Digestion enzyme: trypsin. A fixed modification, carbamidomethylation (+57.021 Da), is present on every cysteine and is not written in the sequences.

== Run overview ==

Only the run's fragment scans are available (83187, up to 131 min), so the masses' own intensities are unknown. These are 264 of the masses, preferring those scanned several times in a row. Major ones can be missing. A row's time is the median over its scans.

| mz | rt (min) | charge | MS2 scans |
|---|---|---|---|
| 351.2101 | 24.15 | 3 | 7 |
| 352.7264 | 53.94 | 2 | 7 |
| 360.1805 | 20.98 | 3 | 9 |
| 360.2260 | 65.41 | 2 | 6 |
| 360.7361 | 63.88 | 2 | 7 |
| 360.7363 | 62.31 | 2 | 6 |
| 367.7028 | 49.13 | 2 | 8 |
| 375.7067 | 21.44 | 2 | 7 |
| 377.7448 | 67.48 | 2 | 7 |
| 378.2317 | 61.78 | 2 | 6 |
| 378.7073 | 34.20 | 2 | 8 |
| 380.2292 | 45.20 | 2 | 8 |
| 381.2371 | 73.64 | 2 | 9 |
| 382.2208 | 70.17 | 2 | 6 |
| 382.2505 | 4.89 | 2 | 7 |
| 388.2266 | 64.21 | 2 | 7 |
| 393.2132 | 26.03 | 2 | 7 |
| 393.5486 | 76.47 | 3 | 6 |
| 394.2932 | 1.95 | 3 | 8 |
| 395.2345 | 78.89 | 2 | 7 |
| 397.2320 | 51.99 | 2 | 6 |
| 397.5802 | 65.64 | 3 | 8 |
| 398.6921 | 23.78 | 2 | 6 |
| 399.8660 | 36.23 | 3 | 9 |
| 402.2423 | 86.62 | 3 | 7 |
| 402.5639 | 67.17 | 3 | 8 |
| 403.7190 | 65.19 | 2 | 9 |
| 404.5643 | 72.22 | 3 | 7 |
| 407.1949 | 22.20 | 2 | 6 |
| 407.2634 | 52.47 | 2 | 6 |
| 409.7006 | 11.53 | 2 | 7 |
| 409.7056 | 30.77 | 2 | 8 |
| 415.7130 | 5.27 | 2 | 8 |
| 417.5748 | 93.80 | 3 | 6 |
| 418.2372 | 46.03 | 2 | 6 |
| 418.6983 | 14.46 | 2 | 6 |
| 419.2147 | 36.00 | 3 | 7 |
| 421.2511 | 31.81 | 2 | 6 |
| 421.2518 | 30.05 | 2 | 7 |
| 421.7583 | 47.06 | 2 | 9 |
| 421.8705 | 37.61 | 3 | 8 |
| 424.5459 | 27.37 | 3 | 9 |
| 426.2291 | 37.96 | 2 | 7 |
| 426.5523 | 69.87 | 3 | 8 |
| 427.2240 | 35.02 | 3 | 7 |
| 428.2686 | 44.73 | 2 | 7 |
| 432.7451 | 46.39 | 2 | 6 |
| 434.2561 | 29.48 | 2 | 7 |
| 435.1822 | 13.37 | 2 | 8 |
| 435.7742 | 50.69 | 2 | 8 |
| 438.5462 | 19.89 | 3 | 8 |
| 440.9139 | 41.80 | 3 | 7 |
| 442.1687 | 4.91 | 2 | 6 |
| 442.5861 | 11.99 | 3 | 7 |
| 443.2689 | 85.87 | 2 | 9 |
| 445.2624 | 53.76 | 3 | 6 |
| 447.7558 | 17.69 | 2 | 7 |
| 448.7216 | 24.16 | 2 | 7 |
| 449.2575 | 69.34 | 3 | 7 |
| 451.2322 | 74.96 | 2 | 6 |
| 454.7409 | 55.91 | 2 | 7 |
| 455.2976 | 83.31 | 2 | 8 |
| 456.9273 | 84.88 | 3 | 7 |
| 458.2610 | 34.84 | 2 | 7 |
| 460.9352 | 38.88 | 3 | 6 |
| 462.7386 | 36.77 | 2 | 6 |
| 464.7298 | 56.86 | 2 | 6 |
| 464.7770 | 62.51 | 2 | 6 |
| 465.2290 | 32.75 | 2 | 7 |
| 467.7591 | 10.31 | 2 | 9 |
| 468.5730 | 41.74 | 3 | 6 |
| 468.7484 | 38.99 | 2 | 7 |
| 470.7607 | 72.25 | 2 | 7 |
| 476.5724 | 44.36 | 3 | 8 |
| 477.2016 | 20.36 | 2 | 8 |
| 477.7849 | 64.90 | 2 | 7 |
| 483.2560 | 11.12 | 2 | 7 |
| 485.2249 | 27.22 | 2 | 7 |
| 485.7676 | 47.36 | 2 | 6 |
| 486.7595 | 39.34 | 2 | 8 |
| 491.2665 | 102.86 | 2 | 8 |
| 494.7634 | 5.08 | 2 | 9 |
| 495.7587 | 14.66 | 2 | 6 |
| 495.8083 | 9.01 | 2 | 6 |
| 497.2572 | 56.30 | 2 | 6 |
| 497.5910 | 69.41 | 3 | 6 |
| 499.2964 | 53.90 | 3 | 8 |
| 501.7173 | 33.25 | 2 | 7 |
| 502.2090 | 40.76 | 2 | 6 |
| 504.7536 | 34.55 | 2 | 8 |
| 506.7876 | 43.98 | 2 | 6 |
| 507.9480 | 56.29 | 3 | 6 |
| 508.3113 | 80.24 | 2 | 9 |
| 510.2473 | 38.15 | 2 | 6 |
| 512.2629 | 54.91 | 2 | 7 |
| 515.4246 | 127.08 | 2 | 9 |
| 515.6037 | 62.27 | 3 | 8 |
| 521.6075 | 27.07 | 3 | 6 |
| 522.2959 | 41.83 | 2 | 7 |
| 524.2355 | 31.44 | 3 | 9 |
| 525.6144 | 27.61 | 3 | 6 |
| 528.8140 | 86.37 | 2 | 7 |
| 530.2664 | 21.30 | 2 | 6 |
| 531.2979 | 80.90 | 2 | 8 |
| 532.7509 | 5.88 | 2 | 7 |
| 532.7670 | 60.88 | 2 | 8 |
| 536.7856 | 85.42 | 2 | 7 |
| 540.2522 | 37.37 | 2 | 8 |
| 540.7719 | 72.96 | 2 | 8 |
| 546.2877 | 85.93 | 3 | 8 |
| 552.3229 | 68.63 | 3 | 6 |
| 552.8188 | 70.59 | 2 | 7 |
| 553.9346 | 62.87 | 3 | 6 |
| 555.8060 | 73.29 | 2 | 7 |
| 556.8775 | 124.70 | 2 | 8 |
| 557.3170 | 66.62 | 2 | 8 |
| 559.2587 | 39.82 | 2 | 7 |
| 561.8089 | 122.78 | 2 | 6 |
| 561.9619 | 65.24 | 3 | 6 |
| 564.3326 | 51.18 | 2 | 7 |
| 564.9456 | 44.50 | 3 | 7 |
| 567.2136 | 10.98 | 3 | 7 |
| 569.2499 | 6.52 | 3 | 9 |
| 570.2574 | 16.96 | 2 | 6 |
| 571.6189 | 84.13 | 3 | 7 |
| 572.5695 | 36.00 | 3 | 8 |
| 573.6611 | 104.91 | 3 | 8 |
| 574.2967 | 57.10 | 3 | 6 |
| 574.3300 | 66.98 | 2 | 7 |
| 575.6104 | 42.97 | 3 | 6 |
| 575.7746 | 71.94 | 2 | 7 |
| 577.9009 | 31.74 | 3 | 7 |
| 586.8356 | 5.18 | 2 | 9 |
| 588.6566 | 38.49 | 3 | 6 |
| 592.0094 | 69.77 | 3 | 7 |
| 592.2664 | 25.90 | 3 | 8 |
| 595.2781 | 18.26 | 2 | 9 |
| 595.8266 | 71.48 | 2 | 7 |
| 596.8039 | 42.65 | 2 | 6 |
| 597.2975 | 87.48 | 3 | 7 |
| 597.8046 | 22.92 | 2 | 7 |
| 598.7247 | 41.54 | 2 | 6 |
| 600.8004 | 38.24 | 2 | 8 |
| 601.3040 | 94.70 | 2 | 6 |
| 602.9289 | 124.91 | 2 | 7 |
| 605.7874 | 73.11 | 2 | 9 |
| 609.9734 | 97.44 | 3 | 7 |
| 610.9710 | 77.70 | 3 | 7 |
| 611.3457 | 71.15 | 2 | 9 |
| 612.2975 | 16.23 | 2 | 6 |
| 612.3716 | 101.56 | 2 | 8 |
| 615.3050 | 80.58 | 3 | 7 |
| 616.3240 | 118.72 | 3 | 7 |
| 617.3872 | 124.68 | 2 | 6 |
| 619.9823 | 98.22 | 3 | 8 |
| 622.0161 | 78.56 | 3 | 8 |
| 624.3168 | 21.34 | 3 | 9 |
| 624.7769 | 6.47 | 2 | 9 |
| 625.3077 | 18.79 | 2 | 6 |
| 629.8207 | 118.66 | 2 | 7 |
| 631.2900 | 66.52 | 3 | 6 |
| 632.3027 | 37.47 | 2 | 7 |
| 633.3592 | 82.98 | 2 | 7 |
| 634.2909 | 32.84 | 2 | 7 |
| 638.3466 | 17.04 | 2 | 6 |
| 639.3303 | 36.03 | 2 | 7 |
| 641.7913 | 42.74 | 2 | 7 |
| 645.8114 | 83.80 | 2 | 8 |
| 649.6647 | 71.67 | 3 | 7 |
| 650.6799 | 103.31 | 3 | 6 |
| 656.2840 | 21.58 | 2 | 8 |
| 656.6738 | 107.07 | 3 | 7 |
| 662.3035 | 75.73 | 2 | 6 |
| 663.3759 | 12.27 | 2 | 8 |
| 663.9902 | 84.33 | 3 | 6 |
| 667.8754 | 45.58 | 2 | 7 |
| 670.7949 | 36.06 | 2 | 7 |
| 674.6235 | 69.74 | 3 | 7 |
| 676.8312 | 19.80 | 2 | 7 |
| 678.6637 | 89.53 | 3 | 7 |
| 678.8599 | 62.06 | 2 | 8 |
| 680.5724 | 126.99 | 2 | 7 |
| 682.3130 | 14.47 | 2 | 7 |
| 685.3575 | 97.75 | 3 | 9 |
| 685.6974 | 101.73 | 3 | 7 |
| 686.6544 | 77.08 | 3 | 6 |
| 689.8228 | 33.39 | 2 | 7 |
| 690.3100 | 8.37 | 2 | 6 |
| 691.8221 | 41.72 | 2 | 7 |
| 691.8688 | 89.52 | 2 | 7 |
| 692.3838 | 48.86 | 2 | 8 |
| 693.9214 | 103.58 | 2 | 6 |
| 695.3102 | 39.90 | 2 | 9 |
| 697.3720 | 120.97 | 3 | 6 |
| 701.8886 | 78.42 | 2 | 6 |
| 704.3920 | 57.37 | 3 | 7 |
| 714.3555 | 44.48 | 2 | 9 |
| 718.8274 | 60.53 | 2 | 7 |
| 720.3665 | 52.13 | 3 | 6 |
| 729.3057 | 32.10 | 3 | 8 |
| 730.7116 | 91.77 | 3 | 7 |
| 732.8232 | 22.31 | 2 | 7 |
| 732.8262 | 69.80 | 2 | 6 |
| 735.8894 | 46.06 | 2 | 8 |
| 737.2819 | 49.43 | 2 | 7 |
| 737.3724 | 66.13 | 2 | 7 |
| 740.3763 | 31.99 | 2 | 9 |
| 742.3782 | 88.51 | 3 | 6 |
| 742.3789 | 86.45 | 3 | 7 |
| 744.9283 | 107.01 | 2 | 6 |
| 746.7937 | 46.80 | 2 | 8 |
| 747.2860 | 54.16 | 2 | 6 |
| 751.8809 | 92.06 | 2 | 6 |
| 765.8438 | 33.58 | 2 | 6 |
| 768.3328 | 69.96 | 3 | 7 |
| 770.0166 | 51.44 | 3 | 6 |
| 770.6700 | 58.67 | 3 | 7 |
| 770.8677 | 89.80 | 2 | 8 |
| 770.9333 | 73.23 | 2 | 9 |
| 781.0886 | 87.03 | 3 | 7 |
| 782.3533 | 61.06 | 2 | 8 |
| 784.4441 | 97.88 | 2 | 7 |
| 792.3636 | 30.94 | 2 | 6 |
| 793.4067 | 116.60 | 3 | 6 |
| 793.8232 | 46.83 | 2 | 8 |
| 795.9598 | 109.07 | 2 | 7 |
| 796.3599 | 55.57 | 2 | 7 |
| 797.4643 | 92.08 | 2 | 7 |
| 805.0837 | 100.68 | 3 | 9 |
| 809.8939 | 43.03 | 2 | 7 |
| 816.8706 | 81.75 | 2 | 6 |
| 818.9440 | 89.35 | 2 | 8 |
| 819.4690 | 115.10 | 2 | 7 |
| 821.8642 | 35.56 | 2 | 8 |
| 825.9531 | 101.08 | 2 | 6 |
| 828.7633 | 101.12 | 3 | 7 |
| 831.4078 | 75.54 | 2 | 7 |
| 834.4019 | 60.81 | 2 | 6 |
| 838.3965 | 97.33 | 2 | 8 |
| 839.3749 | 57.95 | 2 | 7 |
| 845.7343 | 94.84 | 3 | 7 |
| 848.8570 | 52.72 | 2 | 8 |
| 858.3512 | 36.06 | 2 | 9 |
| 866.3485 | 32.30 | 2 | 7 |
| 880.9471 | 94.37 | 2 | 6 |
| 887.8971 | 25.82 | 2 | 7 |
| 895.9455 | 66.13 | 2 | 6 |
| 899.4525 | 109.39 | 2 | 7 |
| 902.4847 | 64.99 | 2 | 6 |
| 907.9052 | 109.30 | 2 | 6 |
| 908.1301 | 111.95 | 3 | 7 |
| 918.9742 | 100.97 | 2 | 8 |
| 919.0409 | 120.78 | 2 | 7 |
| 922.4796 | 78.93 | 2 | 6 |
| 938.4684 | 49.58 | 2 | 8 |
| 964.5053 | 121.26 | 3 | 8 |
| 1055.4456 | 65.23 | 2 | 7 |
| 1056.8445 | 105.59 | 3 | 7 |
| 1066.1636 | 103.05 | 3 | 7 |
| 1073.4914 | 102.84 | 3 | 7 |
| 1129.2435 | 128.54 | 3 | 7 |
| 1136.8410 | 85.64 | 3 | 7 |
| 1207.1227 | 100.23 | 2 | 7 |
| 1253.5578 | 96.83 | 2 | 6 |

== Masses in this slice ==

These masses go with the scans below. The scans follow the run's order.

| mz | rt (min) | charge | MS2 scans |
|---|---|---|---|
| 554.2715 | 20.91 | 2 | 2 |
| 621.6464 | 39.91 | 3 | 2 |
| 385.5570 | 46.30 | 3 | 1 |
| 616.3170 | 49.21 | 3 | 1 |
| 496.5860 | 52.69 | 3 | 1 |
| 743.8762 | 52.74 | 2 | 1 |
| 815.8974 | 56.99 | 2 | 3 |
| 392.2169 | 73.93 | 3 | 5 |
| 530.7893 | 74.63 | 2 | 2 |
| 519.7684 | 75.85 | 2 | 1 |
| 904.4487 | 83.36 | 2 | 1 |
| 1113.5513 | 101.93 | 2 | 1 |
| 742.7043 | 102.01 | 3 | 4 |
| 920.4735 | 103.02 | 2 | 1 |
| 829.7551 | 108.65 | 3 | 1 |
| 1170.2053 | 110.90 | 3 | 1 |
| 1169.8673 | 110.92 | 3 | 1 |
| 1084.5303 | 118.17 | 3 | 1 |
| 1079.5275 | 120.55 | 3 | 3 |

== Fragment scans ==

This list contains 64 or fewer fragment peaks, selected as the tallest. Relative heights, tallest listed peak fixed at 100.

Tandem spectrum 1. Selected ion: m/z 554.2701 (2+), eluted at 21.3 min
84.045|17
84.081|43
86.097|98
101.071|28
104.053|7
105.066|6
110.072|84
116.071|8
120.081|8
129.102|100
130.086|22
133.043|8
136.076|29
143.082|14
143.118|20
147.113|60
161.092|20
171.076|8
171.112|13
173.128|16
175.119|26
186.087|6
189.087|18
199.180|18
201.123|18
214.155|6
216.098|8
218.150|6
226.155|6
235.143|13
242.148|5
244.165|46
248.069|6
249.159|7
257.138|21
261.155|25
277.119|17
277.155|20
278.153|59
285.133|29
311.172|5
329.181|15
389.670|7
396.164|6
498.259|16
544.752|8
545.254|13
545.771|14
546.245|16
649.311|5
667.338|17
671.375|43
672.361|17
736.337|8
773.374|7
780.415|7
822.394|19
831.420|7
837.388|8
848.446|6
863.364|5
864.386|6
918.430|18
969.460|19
Interpreted peaks: -
Plausible peptides: no reliable match

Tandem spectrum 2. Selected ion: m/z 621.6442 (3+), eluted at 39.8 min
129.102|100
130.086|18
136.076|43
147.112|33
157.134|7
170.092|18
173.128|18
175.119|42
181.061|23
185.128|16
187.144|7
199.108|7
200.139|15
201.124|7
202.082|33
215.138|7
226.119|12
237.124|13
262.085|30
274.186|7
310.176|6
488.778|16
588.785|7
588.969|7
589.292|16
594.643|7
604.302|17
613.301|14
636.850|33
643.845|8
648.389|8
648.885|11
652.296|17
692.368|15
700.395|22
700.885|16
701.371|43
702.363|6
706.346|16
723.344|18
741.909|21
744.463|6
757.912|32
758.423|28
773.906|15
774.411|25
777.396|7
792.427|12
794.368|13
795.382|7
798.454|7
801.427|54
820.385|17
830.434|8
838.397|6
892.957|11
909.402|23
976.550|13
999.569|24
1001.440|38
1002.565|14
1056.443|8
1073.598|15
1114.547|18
Interpreted peaks: {"y(14)++": 801.427, "y(12)++": 701.371, "y(1)+": 175.119, "y(11)++": 636.850, "y(13)++": 757.912, "b(2)+": 262.085, "y(9)+": 1073.598, "y(12)-H2O++": 692.368, "y(8)+": 1002.565, "y(14)-H2O++": 792.427, "y(6)+": 744.463}
Plausible peptides:
#1 NM(+15.99)SIEAQAEEVDKVKR | 0.90

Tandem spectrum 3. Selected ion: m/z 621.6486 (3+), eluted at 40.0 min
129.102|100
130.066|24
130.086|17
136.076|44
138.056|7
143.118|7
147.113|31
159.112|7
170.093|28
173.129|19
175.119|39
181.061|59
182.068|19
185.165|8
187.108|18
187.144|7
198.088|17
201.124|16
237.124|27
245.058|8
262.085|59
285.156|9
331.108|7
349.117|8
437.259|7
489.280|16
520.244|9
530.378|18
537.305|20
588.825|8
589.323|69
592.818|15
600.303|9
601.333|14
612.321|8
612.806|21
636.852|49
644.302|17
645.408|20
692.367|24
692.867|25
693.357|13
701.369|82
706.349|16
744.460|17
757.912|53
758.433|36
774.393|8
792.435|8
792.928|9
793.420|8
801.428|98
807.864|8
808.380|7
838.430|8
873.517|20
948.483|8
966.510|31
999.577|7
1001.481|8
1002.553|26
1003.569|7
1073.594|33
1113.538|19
The same precursor as scan 2 and at about the same time. Recurring here: that scan's b(2)+, y(1)+, y(8)+, y(9)+, y(11)++, y(12)++, y(13)++ and y(14)++.
Interpreted peaks: {"y(14)++": 801.428, "y(12)++": 701.369, "b(2)+": 262.085, "y(13)++": 757.912, "y(11)++": 636.852, "y(1)+": 175.119, "y(9)+": 1073.594, "y(8)+": 1002.553, "y(12)-NH3++": 692.867, "y(12)-H2O++": 692.367, "y(7)+": 873.517, "y(5)+": 645.408, "y(9)++": 537.305, "internal SI-CO": 173.129, "y(4)+": 530.378, "b(2)-CH4SO+": 198.088, "internal SI": 201.124, "y(10)-NH3++": 592.818, "y(10)++": 601.333, "b(2)-NH3+": 245.058, "y(14)-H2O++": 792.435, "b(3)+": 349.117, "b(3)-H2O+": 331.108, "y(7)++": 437.259}
Plausible peptides:
#1 NM(+15.99)SIEAQAEEVDKVKR | 0.99

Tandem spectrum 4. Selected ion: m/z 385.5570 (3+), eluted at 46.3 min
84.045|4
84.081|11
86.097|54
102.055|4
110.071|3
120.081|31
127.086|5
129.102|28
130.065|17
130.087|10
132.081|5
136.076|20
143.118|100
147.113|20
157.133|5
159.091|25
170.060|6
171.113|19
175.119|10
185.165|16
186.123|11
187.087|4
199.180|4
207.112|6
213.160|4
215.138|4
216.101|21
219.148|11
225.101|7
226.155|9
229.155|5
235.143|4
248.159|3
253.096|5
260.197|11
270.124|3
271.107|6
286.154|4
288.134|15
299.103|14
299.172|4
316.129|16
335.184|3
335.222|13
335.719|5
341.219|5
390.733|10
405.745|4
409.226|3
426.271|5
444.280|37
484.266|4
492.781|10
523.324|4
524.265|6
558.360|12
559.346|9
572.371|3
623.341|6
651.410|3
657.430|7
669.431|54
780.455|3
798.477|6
Interpreted peaks: {"a(2)+": 143.118, "y(6)+": 669.431, "immonium L/I": 86.097, "y(4)+": 444.280, "y(1)-H2O+": 129.102, "immonium W": 159.091, "y(1)+": 147.113, "b(2)+": 171.113, "internal WE": 316.129, "internal WE-CO": 288.134, "y(6)++": 335.222, "immonium K-NH3": 84.081, "y(2)+": 260.197, "y(8)++": 492.781, "y(1)-NH3+": 130.087, "y(7)-H2O++": 390.733, "internal PK": 226.155, "y(7)+": 798.477, "y(4)-H2O+": 426.271, "immonium E-H2O": 84.045, "internal PKPSL": 523.324, "y(8)-NH3++": 484.266, "immonium E": 102.055, "internal VW": 286.154, "y(7)-H2O+": 780.455, "y(5)+": 572.371, "y(6)-H2O+": 651.410}
Plausible peptides:
#1 AVWEPKPSLK | 0.99

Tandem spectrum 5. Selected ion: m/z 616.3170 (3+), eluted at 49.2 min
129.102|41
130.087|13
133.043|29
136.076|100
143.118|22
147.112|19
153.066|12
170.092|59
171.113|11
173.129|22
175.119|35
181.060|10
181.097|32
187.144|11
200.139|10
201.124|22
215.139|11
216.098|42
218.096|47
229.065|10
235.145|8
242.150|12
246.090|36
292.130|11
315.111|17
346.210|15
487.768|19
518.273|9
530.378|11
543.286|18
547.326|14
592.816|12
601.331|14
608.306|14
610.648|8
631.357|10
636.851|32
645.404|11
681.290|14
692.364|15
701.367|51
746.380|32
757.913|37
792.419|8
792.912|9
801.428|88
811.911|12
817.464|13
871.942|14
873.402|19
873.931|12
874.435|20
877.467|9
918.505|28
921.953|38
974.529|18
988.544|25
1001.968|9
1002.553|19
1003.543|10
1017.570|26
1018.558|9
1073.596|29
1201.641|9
Against scan 2, this peptide measures about 15.98 Da lighter. Shared peaks include scan 2's y(1)+, y(8)+, y(9)+, y(11)++, y(12)++, y(13)++ and y(14)++.
Interpreted peaks: {"y(14)++": 801.428, "y(12)++": 701.367, "a(2)+": 218.096, "y(13)++": 757.913, "b(2)+": 246.090, "y(1)+": 175.119, "y(11)++": 636.851, "y(9)+": 1073.596, "y(8)+": 1002.553, "b(3)-H2O+": 315.111, "y(12)-H2O++": 692.364, "y(10)++": 601.331, "y(10)-NH3++": 592.816, "y(4)+": 530.378, "y(5)+": 645.404, "b(2)-NH3+": 229.065, "y(14)-NH3++": 792.912, "y(14)-H2O++": 792.419}
Plausible peptides:
#1 NMSIEAQAEEVDKVKR | 0.99

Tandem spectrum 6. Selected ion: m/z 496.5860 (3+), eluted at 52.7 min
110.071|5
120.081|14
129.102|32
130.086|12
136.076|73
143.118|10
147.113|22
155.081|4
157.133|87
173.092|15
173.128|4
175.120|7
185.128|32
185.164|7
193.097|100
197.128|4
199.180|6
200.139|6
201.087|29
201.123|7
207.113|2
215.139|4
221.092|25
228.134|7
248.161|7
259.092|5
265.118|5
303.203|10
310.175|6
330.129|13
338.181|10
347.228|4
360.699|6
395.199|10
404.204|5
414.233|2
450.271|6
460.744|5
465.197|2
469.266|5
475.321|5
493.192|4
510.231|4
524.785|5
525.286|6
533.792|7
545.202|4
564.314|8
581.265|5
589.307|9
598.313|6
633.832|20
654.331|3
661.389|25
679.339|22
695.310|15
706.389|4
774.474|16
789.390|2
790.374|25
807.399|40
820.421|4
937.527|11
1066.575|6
Interpreted peaks: {"a(2)+": 193.097, "immonium Y": 136.076, "y(1)-H2O+": 129.102, "internal AE": 201.087, "b(2)+": 221.092, "y(6)+": 661.389, "y(1)+": 147.113, "y(11)++": 633.832, "y(7)+": 774.474, "internal AE-CO": 173.092, "internal AEE": 330.129, "y(1)-NH3+": 130.086, "y(8)+": 937.527, "y(10)-H2O++": 589.307, "y(9)++": 533.792, "y(2)+": 248.161, "internal VT": 201.123, "y(9)+": 1066.575, "y(9)-H2O++ M+1": 525.286, "y(10)++": 598.313, "y(8)++": 469.266, "y(4)+": 475.321, "internal EE": 259.092, "y(9)-H2O++": 524.785, "internal VT-CO": 173.128, "y(3)+": 347.228, "internal YAEE": 493.192, "internal GEKV": 414.233}
Plausible peptides:
#1 GYAEEYLGEKVTK as its M+1 isotope | 0.99

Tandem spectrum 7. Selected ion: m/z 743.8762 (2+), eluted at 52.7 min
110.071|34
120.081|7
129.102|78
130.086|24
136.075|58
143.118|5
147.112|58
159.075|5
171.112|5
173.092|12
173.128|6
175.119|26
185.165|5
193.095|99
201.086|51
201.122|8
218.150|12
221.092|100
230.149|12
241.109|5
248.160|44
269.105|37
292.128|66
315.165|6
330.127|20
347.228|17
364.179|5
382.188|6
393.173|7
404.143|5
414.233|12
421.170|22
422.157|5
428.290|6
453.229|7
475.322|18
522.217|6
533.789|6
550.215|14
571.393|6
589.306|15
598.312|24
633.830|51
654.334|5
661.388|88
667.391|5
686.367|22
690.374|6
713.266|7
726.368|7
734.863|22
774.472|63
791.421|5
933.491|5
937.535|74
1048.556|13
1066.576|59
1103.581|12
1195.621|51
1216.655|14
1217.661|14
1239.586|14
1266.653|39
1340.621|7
Interpreted peaks: {"b(2)+": 221.092, "a(2)+": 193.095, "y(6)+": 661.388, "y(1)-H2O+": 129.102, "y(8)+": 937.535, "b(3)+": 292.128, "y(7)+": 774.472, "y(9)+": 1066.576, "immonium Y": 136.075, "y(1)+": 147.112, "internal AE": 201.086, "y(11)++": 633.830, "y(10)+": 1195.621, "y(2)+": 248.160, "y(11)+": 1266.653, "y(1)-NH3+": 130.086, "y(10)++": 598.312, "precursor-H2O++": 734.863, "b(4)+": 421.170, "internal AEE": 330.127, "y(4)+": 475.322, "y(3)+": 347.228, "y(10)-H2O++": 589.306, "b(5)+": 550.215, "b(11)+": 1239.586, "y(9)-H2O+": 1048.556, "internal AE-CO": 173.092, "internal GEKV": 414.233, "y(2)-H2O+": 230.149, "internal VT": 201.122, "a(4)+": 393.173, "b(12)+": 1340.621, "internal VT-CO": 173.128, "a(5)+": 522.217, "internal GEK": 315.165, "y(9)++": 533.789, "internal LG-CO": 143.118, "internal EEY-H2O": 404.143, "internal LG": 171.112, "internal EEY": 422.157}
Plausible peptides:
#1 GYAEEYLGEKVTK | 0.99

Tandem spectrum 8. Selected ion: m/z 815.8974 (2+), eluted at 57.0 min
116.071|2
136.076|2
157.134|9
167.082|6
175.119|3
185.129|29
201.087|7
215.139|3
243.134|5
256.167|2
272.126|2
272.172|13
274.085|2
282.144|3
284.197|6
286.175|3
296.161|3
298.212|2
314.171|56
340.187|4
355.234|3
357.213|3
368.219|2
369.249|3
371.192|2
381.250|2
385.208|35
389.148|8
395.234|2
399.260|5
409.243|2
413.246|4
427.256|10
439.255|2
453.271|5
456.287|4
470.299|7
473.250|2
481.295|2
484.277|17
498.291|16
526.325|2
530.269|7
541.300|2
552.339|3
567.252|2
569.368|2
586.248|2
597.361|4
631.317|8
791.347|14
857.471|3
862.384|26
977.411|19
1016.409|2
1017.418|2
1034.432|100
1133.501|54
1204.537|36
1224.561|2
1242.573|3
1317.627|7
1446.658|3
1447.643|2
Interpreted peaks: {"y(10)+": 1034.432, "b(3)+": 314.171, "y(11)+": 1133.501, "y(12)+": 1204.537, "internal AELA": 385.208, "b(2)+": 185.129, "y(8)+": 862.384, "y(9)+": 977.411, "b(5)+": 498.291, "y(7)+": 791.347, "y(2)+": 272.172, "b(4)+": 427.256, "a(2)+": 157.134, "y(6)+": 631.317, "y(13)+": 1317.627, "internal AE": 201.087, "y(5)+": 530.269, "a(5)+": 470.299, "internal LAV": 284.197, "a(4)+": 399.260, "internal EL": 243.134, "b(6)+": 597.361, "b(3)-H2O+": 296.161, "internal EL-CO": 215.139, "a(3)+": 286.175, "y(1)+": 175.119, "y(14)+": 1446.658, "y(4)+": 473.250, "a(6)+": 569.368, "y(11)++": 567.252, "b(4)-H2O+": 409.243, "internal VGD": 272.126}
Plausible peptides:
#1 IAELAVGDACTGSNPR | 0.99

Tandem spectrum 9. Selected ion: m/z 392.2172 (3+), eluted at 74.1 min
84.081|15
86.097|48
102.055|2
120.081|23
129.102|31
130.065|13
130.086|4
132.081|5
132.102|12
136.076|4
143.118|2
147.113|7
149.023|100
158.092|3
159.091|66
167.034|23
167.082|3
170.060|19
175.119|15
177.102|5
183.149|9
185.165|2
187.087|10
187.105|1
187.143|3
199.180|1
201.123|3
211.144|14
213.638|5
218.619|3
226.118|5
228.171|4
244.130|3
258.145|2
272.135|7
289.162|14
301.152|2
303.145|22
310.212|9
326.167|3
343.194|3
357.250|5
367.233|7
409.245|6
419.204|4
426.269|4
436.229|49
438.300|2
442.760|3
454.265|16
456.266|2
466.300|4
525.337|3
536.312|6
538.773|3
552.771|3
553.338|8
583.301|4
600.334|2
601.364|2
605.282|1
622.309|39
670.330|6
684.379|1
Interpreted peaks: {"immonium W": 159.091, "y(3)+": 436.229, "immonium L/I": 86.097, "y(4)+": 622.309, "immonium F": 120.081, "y(4)-NH3++": 303.145, "b(4)+": 454.265, "immonium K-NH3": 84.081, "y(1)+": 175.119, "internal PL": 211.144, "y(2)+": 289.162, "internal PLV": 310.212, "internal PL-CO": 183.149, "b(5)+": 553.338, "y(2)-NH3+": 272.135, "b(5)-NH3+": 536.312, "b(2)-H2O+": 226.118, "y(3)-NH3+": 419.204, "a(4)+": 426.269, "b(2)+": 244.130, "y(3)++": 218.619, "a(5)+": 525.337, "y(1)-NH3+": 158.092, "y(4)-NH3+": 605.282}
Plausible peptides:
#1 DKPLVWFNR | 0.99

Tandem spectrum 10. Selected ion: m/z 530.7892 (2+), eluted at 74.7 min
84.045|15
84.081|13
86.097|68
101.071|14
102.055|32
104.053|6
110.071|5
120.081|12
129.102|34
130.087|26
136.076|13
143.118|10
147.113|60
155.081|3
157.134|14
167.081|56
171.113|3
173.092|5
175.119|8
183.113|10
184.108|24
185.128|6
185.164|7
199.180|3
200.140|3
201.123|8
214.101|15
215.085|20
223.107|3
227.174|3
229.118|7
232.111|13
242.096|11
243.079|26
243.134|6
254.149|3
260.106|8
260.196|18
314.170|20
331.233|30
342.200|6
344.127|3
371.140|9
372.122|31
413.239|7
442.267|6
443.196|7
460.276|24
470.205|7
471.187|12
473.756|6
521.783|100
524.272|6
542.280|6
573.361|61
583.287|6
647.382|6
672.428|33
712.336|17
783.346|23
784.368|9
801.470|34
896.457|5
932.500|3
Interpreted peaks: {"precursor-H2O++": 521.783, "immonium L/I": 86.097, "y(5)+": 573.361, "y(1)+": 147.113, "y(7)+": 801.470, "y(1)-H2O+": 129.102, "y(6)+": 672.428, "immonium E": 102.055, "b(3)-NH3+": 372.122, "y(3)+": 331.233, "b(2)-NH3+": 243.079, "y(1)-NH3+": 130.087, "y(4)+": 460.276, "internal LEA": 314.170, "y(2)+": 260.196, "b(6)-H2O+": 712.336, "immonium E-H2O": 84.045, "a(1)+": 101.071, "internal AI-CO": 157.134, "a(2)+": 232.111, "immonium K-NH3": 84.081, "b(4)-NH3+": 471.187, "b(2)-H2O+": 242.096, "b(3)-H2O+": 371.140, "b(2)+": 260.106, "internal EV-CO": 201.123, "internal VLEA": 413.239, "b(4)-H2O+": 470.205, "internal EV": 229.118, "internal AI": 185.128, "b(5)-H2O+": 583.287, "immonium M": 104.053, "internal LE": 243.134, "internal EVL": 342.200, "y(4)-H2O+": 442.267, "b(8)-H2O+": 896.457}
Plausible peptides:
#1 QMEVLEAIK | 0.99

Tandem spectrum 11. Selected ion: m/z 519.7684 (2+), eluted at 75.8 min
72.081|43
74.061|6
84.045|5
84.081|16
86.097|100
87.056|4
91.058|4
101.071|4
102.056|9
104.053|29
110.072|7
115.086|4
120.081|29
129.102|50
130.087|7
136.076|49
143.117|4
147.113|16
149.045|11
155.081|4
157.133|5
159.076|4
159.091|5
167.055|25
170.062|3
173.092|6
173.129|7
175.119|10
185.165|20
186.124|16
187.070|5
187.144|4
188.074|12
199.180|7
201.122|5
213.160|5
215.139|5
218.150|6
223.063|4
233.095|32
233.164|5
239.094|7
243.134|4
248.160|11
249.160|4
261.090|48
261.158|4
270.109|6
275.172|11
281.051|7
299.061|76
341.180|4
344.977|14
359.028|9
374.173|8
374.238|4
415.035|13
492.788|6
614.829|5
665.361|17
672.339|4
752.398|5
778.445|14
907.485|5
Interpreted peaks: {"immonium L/I": 86.097, "b(2)+": 261.090, "immonium V": 72.081, "a(2)+": 233.095, "immonium M": 104.053, "immonium F": 120.081, "y(7)+": 665.361, "immonium K-NH3": 84.081, "internal GK": 186.124, "y(8)+": 778.445, "y(3)+": 275.172, "immonium E": 102.056, "b(3)+": 374.173, "y(2)+": 218.150, "y(2)-NH3+": 201.122, "immonium E-H2O": 84.045, "y(9)+": 907.485, "internal LF-CO": 233.164, "internal EL-CO": 215.139, "internal LF": 261.158, "y(4)+": 374.238, "internal EL": 243.134}
Plausible peptides:
#1 MELFGSVGKA | 0.80
#2 none of these | 0.20

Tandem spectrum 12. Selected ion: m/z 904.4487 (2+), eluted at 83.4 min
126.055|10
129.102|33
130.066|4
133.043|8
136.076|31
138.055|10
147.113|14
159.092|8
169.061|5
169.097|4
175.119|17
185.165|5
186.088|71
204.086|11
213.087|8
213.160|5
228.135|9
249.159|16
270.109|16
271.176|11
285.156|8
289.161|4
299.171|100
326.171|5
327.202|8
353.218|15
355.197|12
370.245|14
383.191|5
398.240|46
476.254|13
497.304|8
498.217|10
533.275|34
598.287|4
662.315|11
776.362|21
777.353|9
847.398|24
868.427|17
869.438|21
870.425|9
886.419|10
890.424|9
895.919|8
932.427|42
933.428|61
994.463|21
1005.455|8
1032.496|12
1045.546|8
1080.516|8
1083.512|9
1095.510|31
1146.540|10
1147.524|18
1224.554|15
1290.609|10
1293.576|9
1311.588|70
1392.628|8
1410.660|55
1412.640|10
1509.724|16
Interpreted peaks: {"b(3)+": 299.171, "b(2)+": 186.088, "y(12)+": 1311.588, "y(13)+": 1410.660, "b(4)+": 398.240, "y(5)+": 533.275, "y(1)-H2O+": 129.102, "y(10)+": 1095.510, "y(8)+": 847.398, "y(7)+": 776.362, "y(9)+": 994.463, "y(14)+": 1509.724, "y(11)+": 1224.554, "y(1)+": 147.113, "a(4)+": 370.245, "y(4)+": 476.254, "y(6)+": 662.315, "a(3)+": 271.176, "y(12)-H2O+": 1293.576, "internal NL": 228.135, "internal NLV": 327.202, "b(5)+": 497.304, "b(2)-NH3+": 169.061, "internal LV": 213.160, "internal LV-CO": 185.165}
Plausible peptides:
#1 ANLVVSETFANEGPTMK | 0.99

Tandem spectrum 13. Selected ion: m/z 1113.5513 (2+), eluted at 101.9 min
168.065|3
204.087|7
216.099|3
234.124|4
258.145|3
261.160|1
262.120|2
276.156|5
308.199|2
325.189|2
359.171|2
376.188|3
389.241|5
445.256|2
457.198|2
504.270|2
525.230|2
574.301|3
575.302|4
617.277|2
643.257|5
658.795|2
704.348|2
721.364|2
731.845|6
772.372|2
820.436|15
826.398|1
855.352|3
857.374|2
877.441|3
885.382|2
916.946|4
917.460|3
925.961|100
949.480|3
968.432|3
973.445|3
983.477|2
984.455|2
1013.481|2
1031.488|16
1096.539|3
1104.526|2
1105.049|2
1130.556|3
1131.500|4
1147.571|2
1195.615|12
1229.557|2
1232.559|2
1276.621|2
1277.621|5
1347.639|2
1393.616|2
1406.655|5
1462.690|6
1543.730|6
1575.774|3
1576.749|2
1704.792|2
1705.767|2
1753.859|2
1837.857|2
Interpreted peaks: -
Plausible peptides: none found

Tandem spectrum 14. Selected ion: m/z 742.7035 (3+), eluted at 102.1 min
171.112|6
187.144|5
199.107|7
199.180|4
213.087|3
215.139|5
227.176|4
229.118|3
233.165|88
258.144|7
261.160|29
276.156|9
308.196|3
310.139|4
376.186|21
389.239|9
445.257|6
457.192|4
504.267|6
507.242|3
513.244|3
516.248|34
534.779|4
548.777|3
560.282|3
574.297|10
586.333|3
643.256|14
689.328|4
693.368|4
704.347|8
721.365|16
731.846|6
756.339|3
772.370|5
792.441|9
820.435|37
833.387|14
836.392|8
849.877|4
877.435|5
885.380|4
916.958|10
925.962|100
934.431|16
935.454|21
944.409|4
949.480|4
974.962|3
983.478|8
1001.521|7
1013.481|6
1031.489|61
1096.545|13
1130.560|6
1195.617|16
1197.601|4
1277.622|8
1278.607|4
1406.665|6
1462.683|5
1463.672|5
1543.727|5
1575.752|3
Interpreted peaks: -
Plausible peptides: no confident match

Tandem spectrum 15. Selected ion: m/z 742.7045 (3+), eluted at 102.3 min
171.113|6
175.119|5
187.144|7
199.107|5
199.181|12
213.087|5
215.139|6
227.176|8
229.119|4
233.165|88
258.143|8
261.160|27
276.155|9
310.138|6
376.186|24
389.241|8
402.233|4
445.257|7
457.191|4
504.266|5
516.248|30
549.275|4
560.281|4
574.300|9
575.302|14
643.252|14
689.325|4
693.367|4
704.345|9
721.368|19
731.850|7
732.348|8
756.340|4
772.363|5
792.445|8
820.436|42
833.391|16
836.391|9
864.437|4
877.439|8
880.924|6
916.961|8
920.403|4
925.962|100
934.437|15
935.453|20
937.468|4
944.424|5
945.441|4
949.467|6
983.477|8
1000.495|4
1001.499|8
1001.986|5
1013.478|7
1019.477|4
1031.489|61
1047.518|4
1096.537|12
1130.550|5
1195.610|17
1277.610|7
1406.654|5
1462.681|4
Interpreted peaks: -
Plausible peptides: no peptide assigned

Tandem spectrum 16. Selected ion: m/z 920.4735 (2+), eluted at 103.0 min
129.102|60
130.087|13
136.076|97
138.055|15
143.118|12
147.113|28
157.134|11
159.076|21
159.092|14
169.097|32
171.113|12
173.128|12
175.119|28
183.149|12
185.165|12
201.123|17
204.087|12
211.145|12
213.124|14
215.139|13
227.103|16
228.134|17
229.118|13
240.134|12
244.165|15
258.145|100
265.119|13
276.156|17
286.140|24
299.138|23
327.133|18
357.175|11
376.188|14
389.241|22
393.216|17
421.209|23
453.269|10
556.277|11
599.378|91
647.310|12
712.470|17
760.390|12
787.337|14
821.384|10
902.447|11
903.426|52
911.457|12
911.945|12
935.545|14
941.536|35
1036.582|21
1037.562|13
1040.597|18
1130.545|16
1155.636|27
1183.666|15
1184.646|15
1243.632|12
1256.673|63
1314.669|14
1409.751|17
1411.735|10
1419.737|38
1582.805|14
Interpreted peaks: {"b(3)+": 258.145, "immonium Y": 136.076, "y(5)+": 599.378, "y(11)+": 1256.673, "y(1)-H2O+": 129.102, "y(12)+": 1419.737, "y(8)+": 941.536, "y(1)+": 147.113, "y(10)+": 1155.636, "b(4)+": 421.209, "internal YY-CO": 299.138, "y(3)+": 389.241, "b(2)+": 159.076, "y(9)+": 1040.597, "internal YY": 327.133, "a(4)+": 393.216, "internal DL-CO": 201.123, "y(2)+": 276.156, "y(6)+": 712.470, "y(13)+": 1582.805, "y(1)-NH3+": 130.087, "internal DL": 229.118, "internal YT": 265.119, "internal LP-CO": 183.149, "b(3)-H2O+": 240.134, "internal LP": 211.145, "internal PIIE": 453.269}
Plausible peptides:
#1 TGVYYTDVNDLPIIEK | 0.99

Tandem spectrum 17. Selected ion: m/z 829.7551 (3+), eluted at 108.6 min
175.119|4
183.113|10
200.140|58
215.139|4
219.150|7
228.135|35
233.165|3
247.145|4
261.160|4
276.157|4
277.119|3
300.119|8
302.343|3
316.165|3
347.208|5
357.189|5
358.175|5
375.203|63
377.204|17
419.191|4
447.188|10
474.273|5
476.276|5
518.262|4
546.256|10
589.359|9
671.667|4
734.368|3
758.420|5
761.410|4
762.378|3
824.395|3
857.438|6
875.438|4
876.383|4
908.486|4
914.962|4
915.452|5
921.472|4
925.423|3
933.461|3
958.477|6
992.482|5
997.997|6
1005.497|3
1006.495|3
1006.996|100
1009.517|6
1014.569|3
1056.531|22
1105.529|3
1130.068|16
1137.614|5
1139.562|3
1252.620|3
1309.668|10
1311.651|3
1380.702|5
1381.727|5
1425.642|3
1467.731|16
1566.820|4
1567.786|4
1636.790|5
Interpreted peaks: -
Plausible peptides: no peptide assigned

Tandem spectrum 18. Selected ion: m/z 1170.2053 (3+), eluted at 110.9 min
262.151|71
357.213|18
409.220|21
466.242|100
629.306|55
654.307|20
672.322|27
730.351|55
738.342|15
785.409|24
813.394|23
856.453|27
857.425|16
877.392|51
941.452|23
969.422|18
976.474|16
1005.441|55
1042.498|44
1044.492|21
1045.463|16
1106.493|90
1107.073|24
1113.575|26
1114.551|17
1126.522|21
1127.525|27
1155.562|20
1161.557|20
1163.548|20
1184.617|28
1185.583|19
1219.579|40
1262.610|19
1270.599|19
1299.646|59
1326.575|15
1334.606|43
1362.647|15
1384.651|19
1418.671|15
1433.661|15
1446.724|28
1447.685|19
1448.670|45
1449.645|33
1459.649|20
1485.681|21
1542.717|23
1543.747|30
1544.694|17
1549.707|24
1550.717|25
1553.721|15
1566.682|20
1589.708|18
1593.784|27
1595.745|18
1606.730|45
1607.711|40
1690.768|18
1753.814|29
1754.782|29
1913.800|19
Interpreted peaks: {"y(4)+": 466.242, "y(9)+": 1106.493, "y(2)+": 262.151, "b(13)+": 1299.646, "y(5)+": 629.306, "y(8)+": 1005.441, "y(6)+": 730.351, "y(7)+": 877.392, "y(12)+": 1448.670, "y(14)+": 1606.730, "y(9)-CH4SO+": 1042.498, "y(11)+": 1334.606, "y(10)+": 1219.579, "b(16)+": 1753.814, "b(14)+": 1446.724, "b(12)+": 1184.617, "b(15)+": 1593.784, "b(9)+": 856.453, "b(7)+": 672.322, "b(11)+": 1113.575, "y(13)+ M+1": 1550.717, "b(8)+": 785.409, "y(13)+": 1549.707, "y(8)-CH4SO+": 941.452, "y(14)-CH4SO+": 1542.717, "y(7)-CH4SO+": 813.394, "y(3)+": 409.220, "precursor-H2O+++": 1163.548, "y(27)-H2O++": 1566.682, "b(7)-H2O+": 654.307, "y(16)+": 1913.800, "y(12)-CH4SO+": 1384.651, "b(4)+": 357.213, "y(14)-NH3+": 1589.708}
Plausible peptides:
#1 AALTADEIAKEADFFCFGTNDLTQM(+15.99)TYGFSR as its M+2 isotope | 0.50
#2 AALTADEIAKEADFFCFGTN(+0.98)DLTQM(+15.99)TYGFSR as its M+1 isotope | 0.45
A deamidated peptide is hard to tell from a heavier isotope of the unmodified one.

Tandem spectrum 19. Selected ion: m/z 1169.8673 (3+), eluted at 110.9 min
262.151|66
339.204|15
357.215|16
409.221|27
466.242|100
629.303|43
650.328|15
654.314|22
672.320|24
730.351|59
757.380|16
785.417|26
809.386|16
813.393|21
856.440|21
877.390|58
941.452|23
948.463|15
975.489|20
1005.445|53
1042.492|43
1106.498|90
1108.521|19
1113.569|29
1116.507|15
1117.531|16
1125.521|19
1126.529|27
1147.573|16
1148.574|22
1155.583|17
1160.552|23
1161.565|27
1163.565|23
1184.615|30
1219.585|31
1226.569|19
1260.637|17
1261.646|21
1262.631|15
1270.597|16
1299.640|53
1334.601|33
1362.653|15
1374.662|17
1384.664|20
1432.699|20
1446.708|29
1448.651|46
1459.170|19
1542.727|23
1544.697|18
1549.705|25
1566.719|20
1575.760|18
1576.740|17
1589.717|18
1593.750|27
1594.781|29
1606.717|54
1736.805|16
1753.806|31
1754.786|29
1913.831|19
Interpreted peaks: {"y(4)+": 466.242, "y(9)+": 1106.498, "y(2)+": 262.151, "y(6)+": 730.351, "y(7)+": 877.390, "y(14)+": 1606.717, "y(8)+": 1005.445, "b(13)+": 1299.640, "y(12)+": 1448.651, "y(9)-CH4SO+": 1042.492, "y(5)+": 629.303, "y(11)+": 1334.601, "y(10)+": 1219.585, "b(16)+": 1753.806, "b(12)+": 1184.615, "b(14)+": 1446.708, "b(11)+": 1113.569, "y(3)+": 409.221, "b(8)+": 785.417, "y(13)+": 1549.705, "b(7)+": 672.320, "y(14)-CH4SO+": 1542.727, "y(8)-CH4SO+": 941.452, "b(7)-H2O+": 654.314, "b(9)+": 856.440, "y(7)-CH4SO+": 813.393, "y(16)+": 1913.831, "y(14)-NH3+": 1589.717, "b(15)-H2O+": 1575.760, "b(15)-NH3+": 1576.740, "y(10)-CH4SO+": 1155.583, "b(4)+": 357.215, "b(16)-NH3+": 1736.805, "b(13)++": 650.328, "b(4)-H2O+": 339.204}
Plausible peptides:
#1 AALTADEIAKEADFFCFGTNDLTQM(+15.99)TYGFSR as its M+1 isotope | 0.99

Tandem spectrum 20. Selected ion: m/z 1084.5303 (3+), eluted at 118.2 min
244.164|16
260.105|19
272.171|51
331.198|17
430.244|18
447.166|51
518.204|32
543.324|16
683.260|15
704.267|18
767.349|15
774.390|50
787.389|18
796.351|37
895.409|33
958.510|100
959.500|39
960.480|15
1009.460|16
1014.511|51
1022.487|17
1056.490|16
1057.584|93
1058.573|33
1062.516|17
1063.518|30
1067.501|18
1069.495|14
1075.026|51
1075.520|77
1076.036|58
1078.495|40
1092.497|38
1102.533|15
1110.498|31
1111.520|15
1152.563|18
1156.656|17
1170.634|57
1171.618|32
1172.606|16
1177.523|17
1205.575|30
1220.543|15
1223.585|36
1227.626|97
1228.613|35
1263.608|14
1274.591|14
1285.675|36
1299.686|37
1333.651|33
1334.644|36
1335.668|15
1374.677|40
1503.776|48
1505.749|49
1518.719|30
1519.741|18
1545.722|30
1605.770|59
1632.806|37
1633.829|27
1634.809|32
Interpreted peaks: {"y(12)+": 1227.626, "y(16)+": 1605.770, "y(11)+": 1170.634, "y(9)+": 1014.511, "y(2)+": 272.171, "y(28)-NH3++": 1505.749, "y(13)+": 1374.677, "b(10)-H2O+": 1092.497, "b(7)+": 796.351, "b(11)+": 1223.585, "y(23)++": 1228.613, "b(8)+": 895.409, "b(10)+": 1110.498, "b(11)-H2O+": 1205.575, "y(7)+": 787.389, "y(4)+": 430.244, "y(20)-H2O++": 1062.516, "b(9)+": 1009.460, "y(5)+": 543.324, "b(6)+": 683.260, "b(13)++": 767.349}
Plausible peptides:
#1 SHDVDEIVNTIYM(+15.99)ISGSFGGVNLEDISAPR | 0.90

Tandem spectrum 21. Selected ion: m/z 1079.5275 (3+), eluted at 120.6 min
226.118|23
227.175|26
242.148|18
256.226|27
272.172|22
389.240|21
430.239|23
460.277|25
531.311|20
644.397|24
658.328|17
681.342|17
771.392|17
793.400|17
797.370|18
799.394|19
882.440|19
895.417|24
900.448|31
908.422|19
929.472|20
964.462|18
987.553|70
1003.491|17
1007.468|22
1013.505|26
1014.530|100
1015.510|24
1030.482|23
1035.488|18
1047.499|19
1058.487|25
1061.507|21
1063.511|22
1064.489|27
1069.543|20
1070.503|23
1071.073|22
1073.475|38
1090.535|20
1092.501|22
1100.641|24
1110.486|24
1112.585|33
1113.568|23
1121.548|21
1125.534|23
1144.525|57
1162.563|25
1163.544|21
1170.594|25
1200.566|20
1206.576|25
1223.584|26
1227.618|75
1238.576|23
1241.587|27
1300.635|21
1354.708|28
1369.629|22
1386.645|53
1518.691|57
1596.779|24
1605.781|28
Interpreted peaks: {"y(9)+": 1014.530, "y(12)+": 1227.618, "b(12)+": 1386.645, "y(16)+": 1605.781, "b(11)+": 1223.584, "y(22)-NH3++": 1162.563, "y(11)+": 1170.594, "b(11)-NH3+": 1206.576, "b(10)+": 1110.486, "b(8)+": 895.417, "y(10)+": 1113.568, "y(4)+": 430.239, "y(20)++": 1063.511, "b(12)-NH3+": 1369.629, "b(10)-H2O+": 1092.501, "y(2)+": 272.172}
Plausible peptides:
#1 SHDVDEIVNTIYMISGSFGGVNLEDISAPR as its M+1 isotope | 0.90

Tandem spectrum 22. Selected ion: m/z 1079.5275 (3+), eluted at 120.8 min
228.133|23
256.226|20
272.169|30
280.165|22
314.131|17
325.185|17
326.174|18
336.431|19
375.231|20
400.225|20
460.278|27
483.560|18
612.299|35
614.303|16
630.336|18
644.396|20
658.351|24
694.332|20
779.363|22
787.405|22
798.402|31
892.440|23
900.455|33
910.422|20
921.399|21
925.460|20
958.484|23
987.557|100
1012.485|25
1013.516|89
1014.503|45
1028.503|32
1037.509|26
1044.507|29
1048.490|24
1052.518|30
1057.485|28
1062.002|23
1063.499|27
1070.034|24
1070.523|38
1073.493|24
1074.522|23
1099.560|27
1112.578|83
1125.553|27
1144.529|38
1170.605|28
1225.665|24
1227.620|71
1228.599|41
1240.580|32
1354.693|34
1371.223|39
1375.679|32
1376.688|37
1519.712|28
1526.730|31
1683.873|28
Interpreted peaks: {"y(12)+": 1227.620, "y(9)+": 1014.503, "b(11)++": 612.299, "y(2)+": 272.169, "y(11)+": 1170.605, "y(6)+": 658.351, "b(20)++": 1062.002, "y(7)+": 787.405, "y(18)++": 925.460}
Plausible peptides:
#1 SHDVDEIVNTIYMISGSFGGVNLEDISAPR as its M+1 isotope | 0.90

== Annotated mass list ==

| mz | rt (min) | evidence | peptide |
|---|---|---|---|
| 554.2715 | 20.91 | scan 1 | unassigned |
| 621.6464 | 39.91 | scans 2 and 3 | NM(+15.99)SIEAQAEEVDKVKR |
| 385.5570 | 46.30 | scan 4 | AVWEPKPSLK |
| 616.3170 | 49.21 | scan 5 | NMSIEAQAEEVDKVKR |
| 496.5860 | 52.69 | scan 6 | GYAEEYLGEKVTK as its M+1 isotope |
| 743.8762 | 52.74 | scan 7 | GYAEEYLGEKVTK |
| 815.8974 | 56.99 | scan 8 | IAELAVGDACTGSNPR |
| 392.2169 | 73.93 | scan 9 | DKPLVWFNR |
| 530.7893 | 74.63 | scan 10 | QMEVLEAIK |
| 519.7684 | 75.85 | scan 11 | MELFGSVGKA (uncertain) |
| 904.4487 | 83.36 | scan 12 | ANLVVSETFANEGPTMK |
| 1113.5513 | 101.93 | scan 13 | unassigned |
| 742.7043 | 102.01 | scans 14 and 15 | unassigned |
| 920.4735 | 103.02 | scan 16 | TGVYYTDVNDLPIIEK |
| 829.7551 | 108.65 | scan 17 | unassigned |
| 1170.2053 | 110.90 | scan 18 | AALTADEIAKEADFFCFGTNDLTQM(+15.99)TYGFSR as its M+2 isotope (uncertain) |
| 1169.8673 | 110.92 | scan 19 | AALTADEIAKEADFFCFGTNDLTQM(+15.99)TYGFSR as its M+1 isotope |
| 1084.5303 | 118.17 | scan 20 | SHDVDEIVNTIYM(+15.99)ISGSFGGVNLEDISAPR |
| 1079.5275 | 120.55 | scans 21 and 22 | SHDVDEIVNTIYMISGSFGGVNLEDISAPR as its M+1 isotope |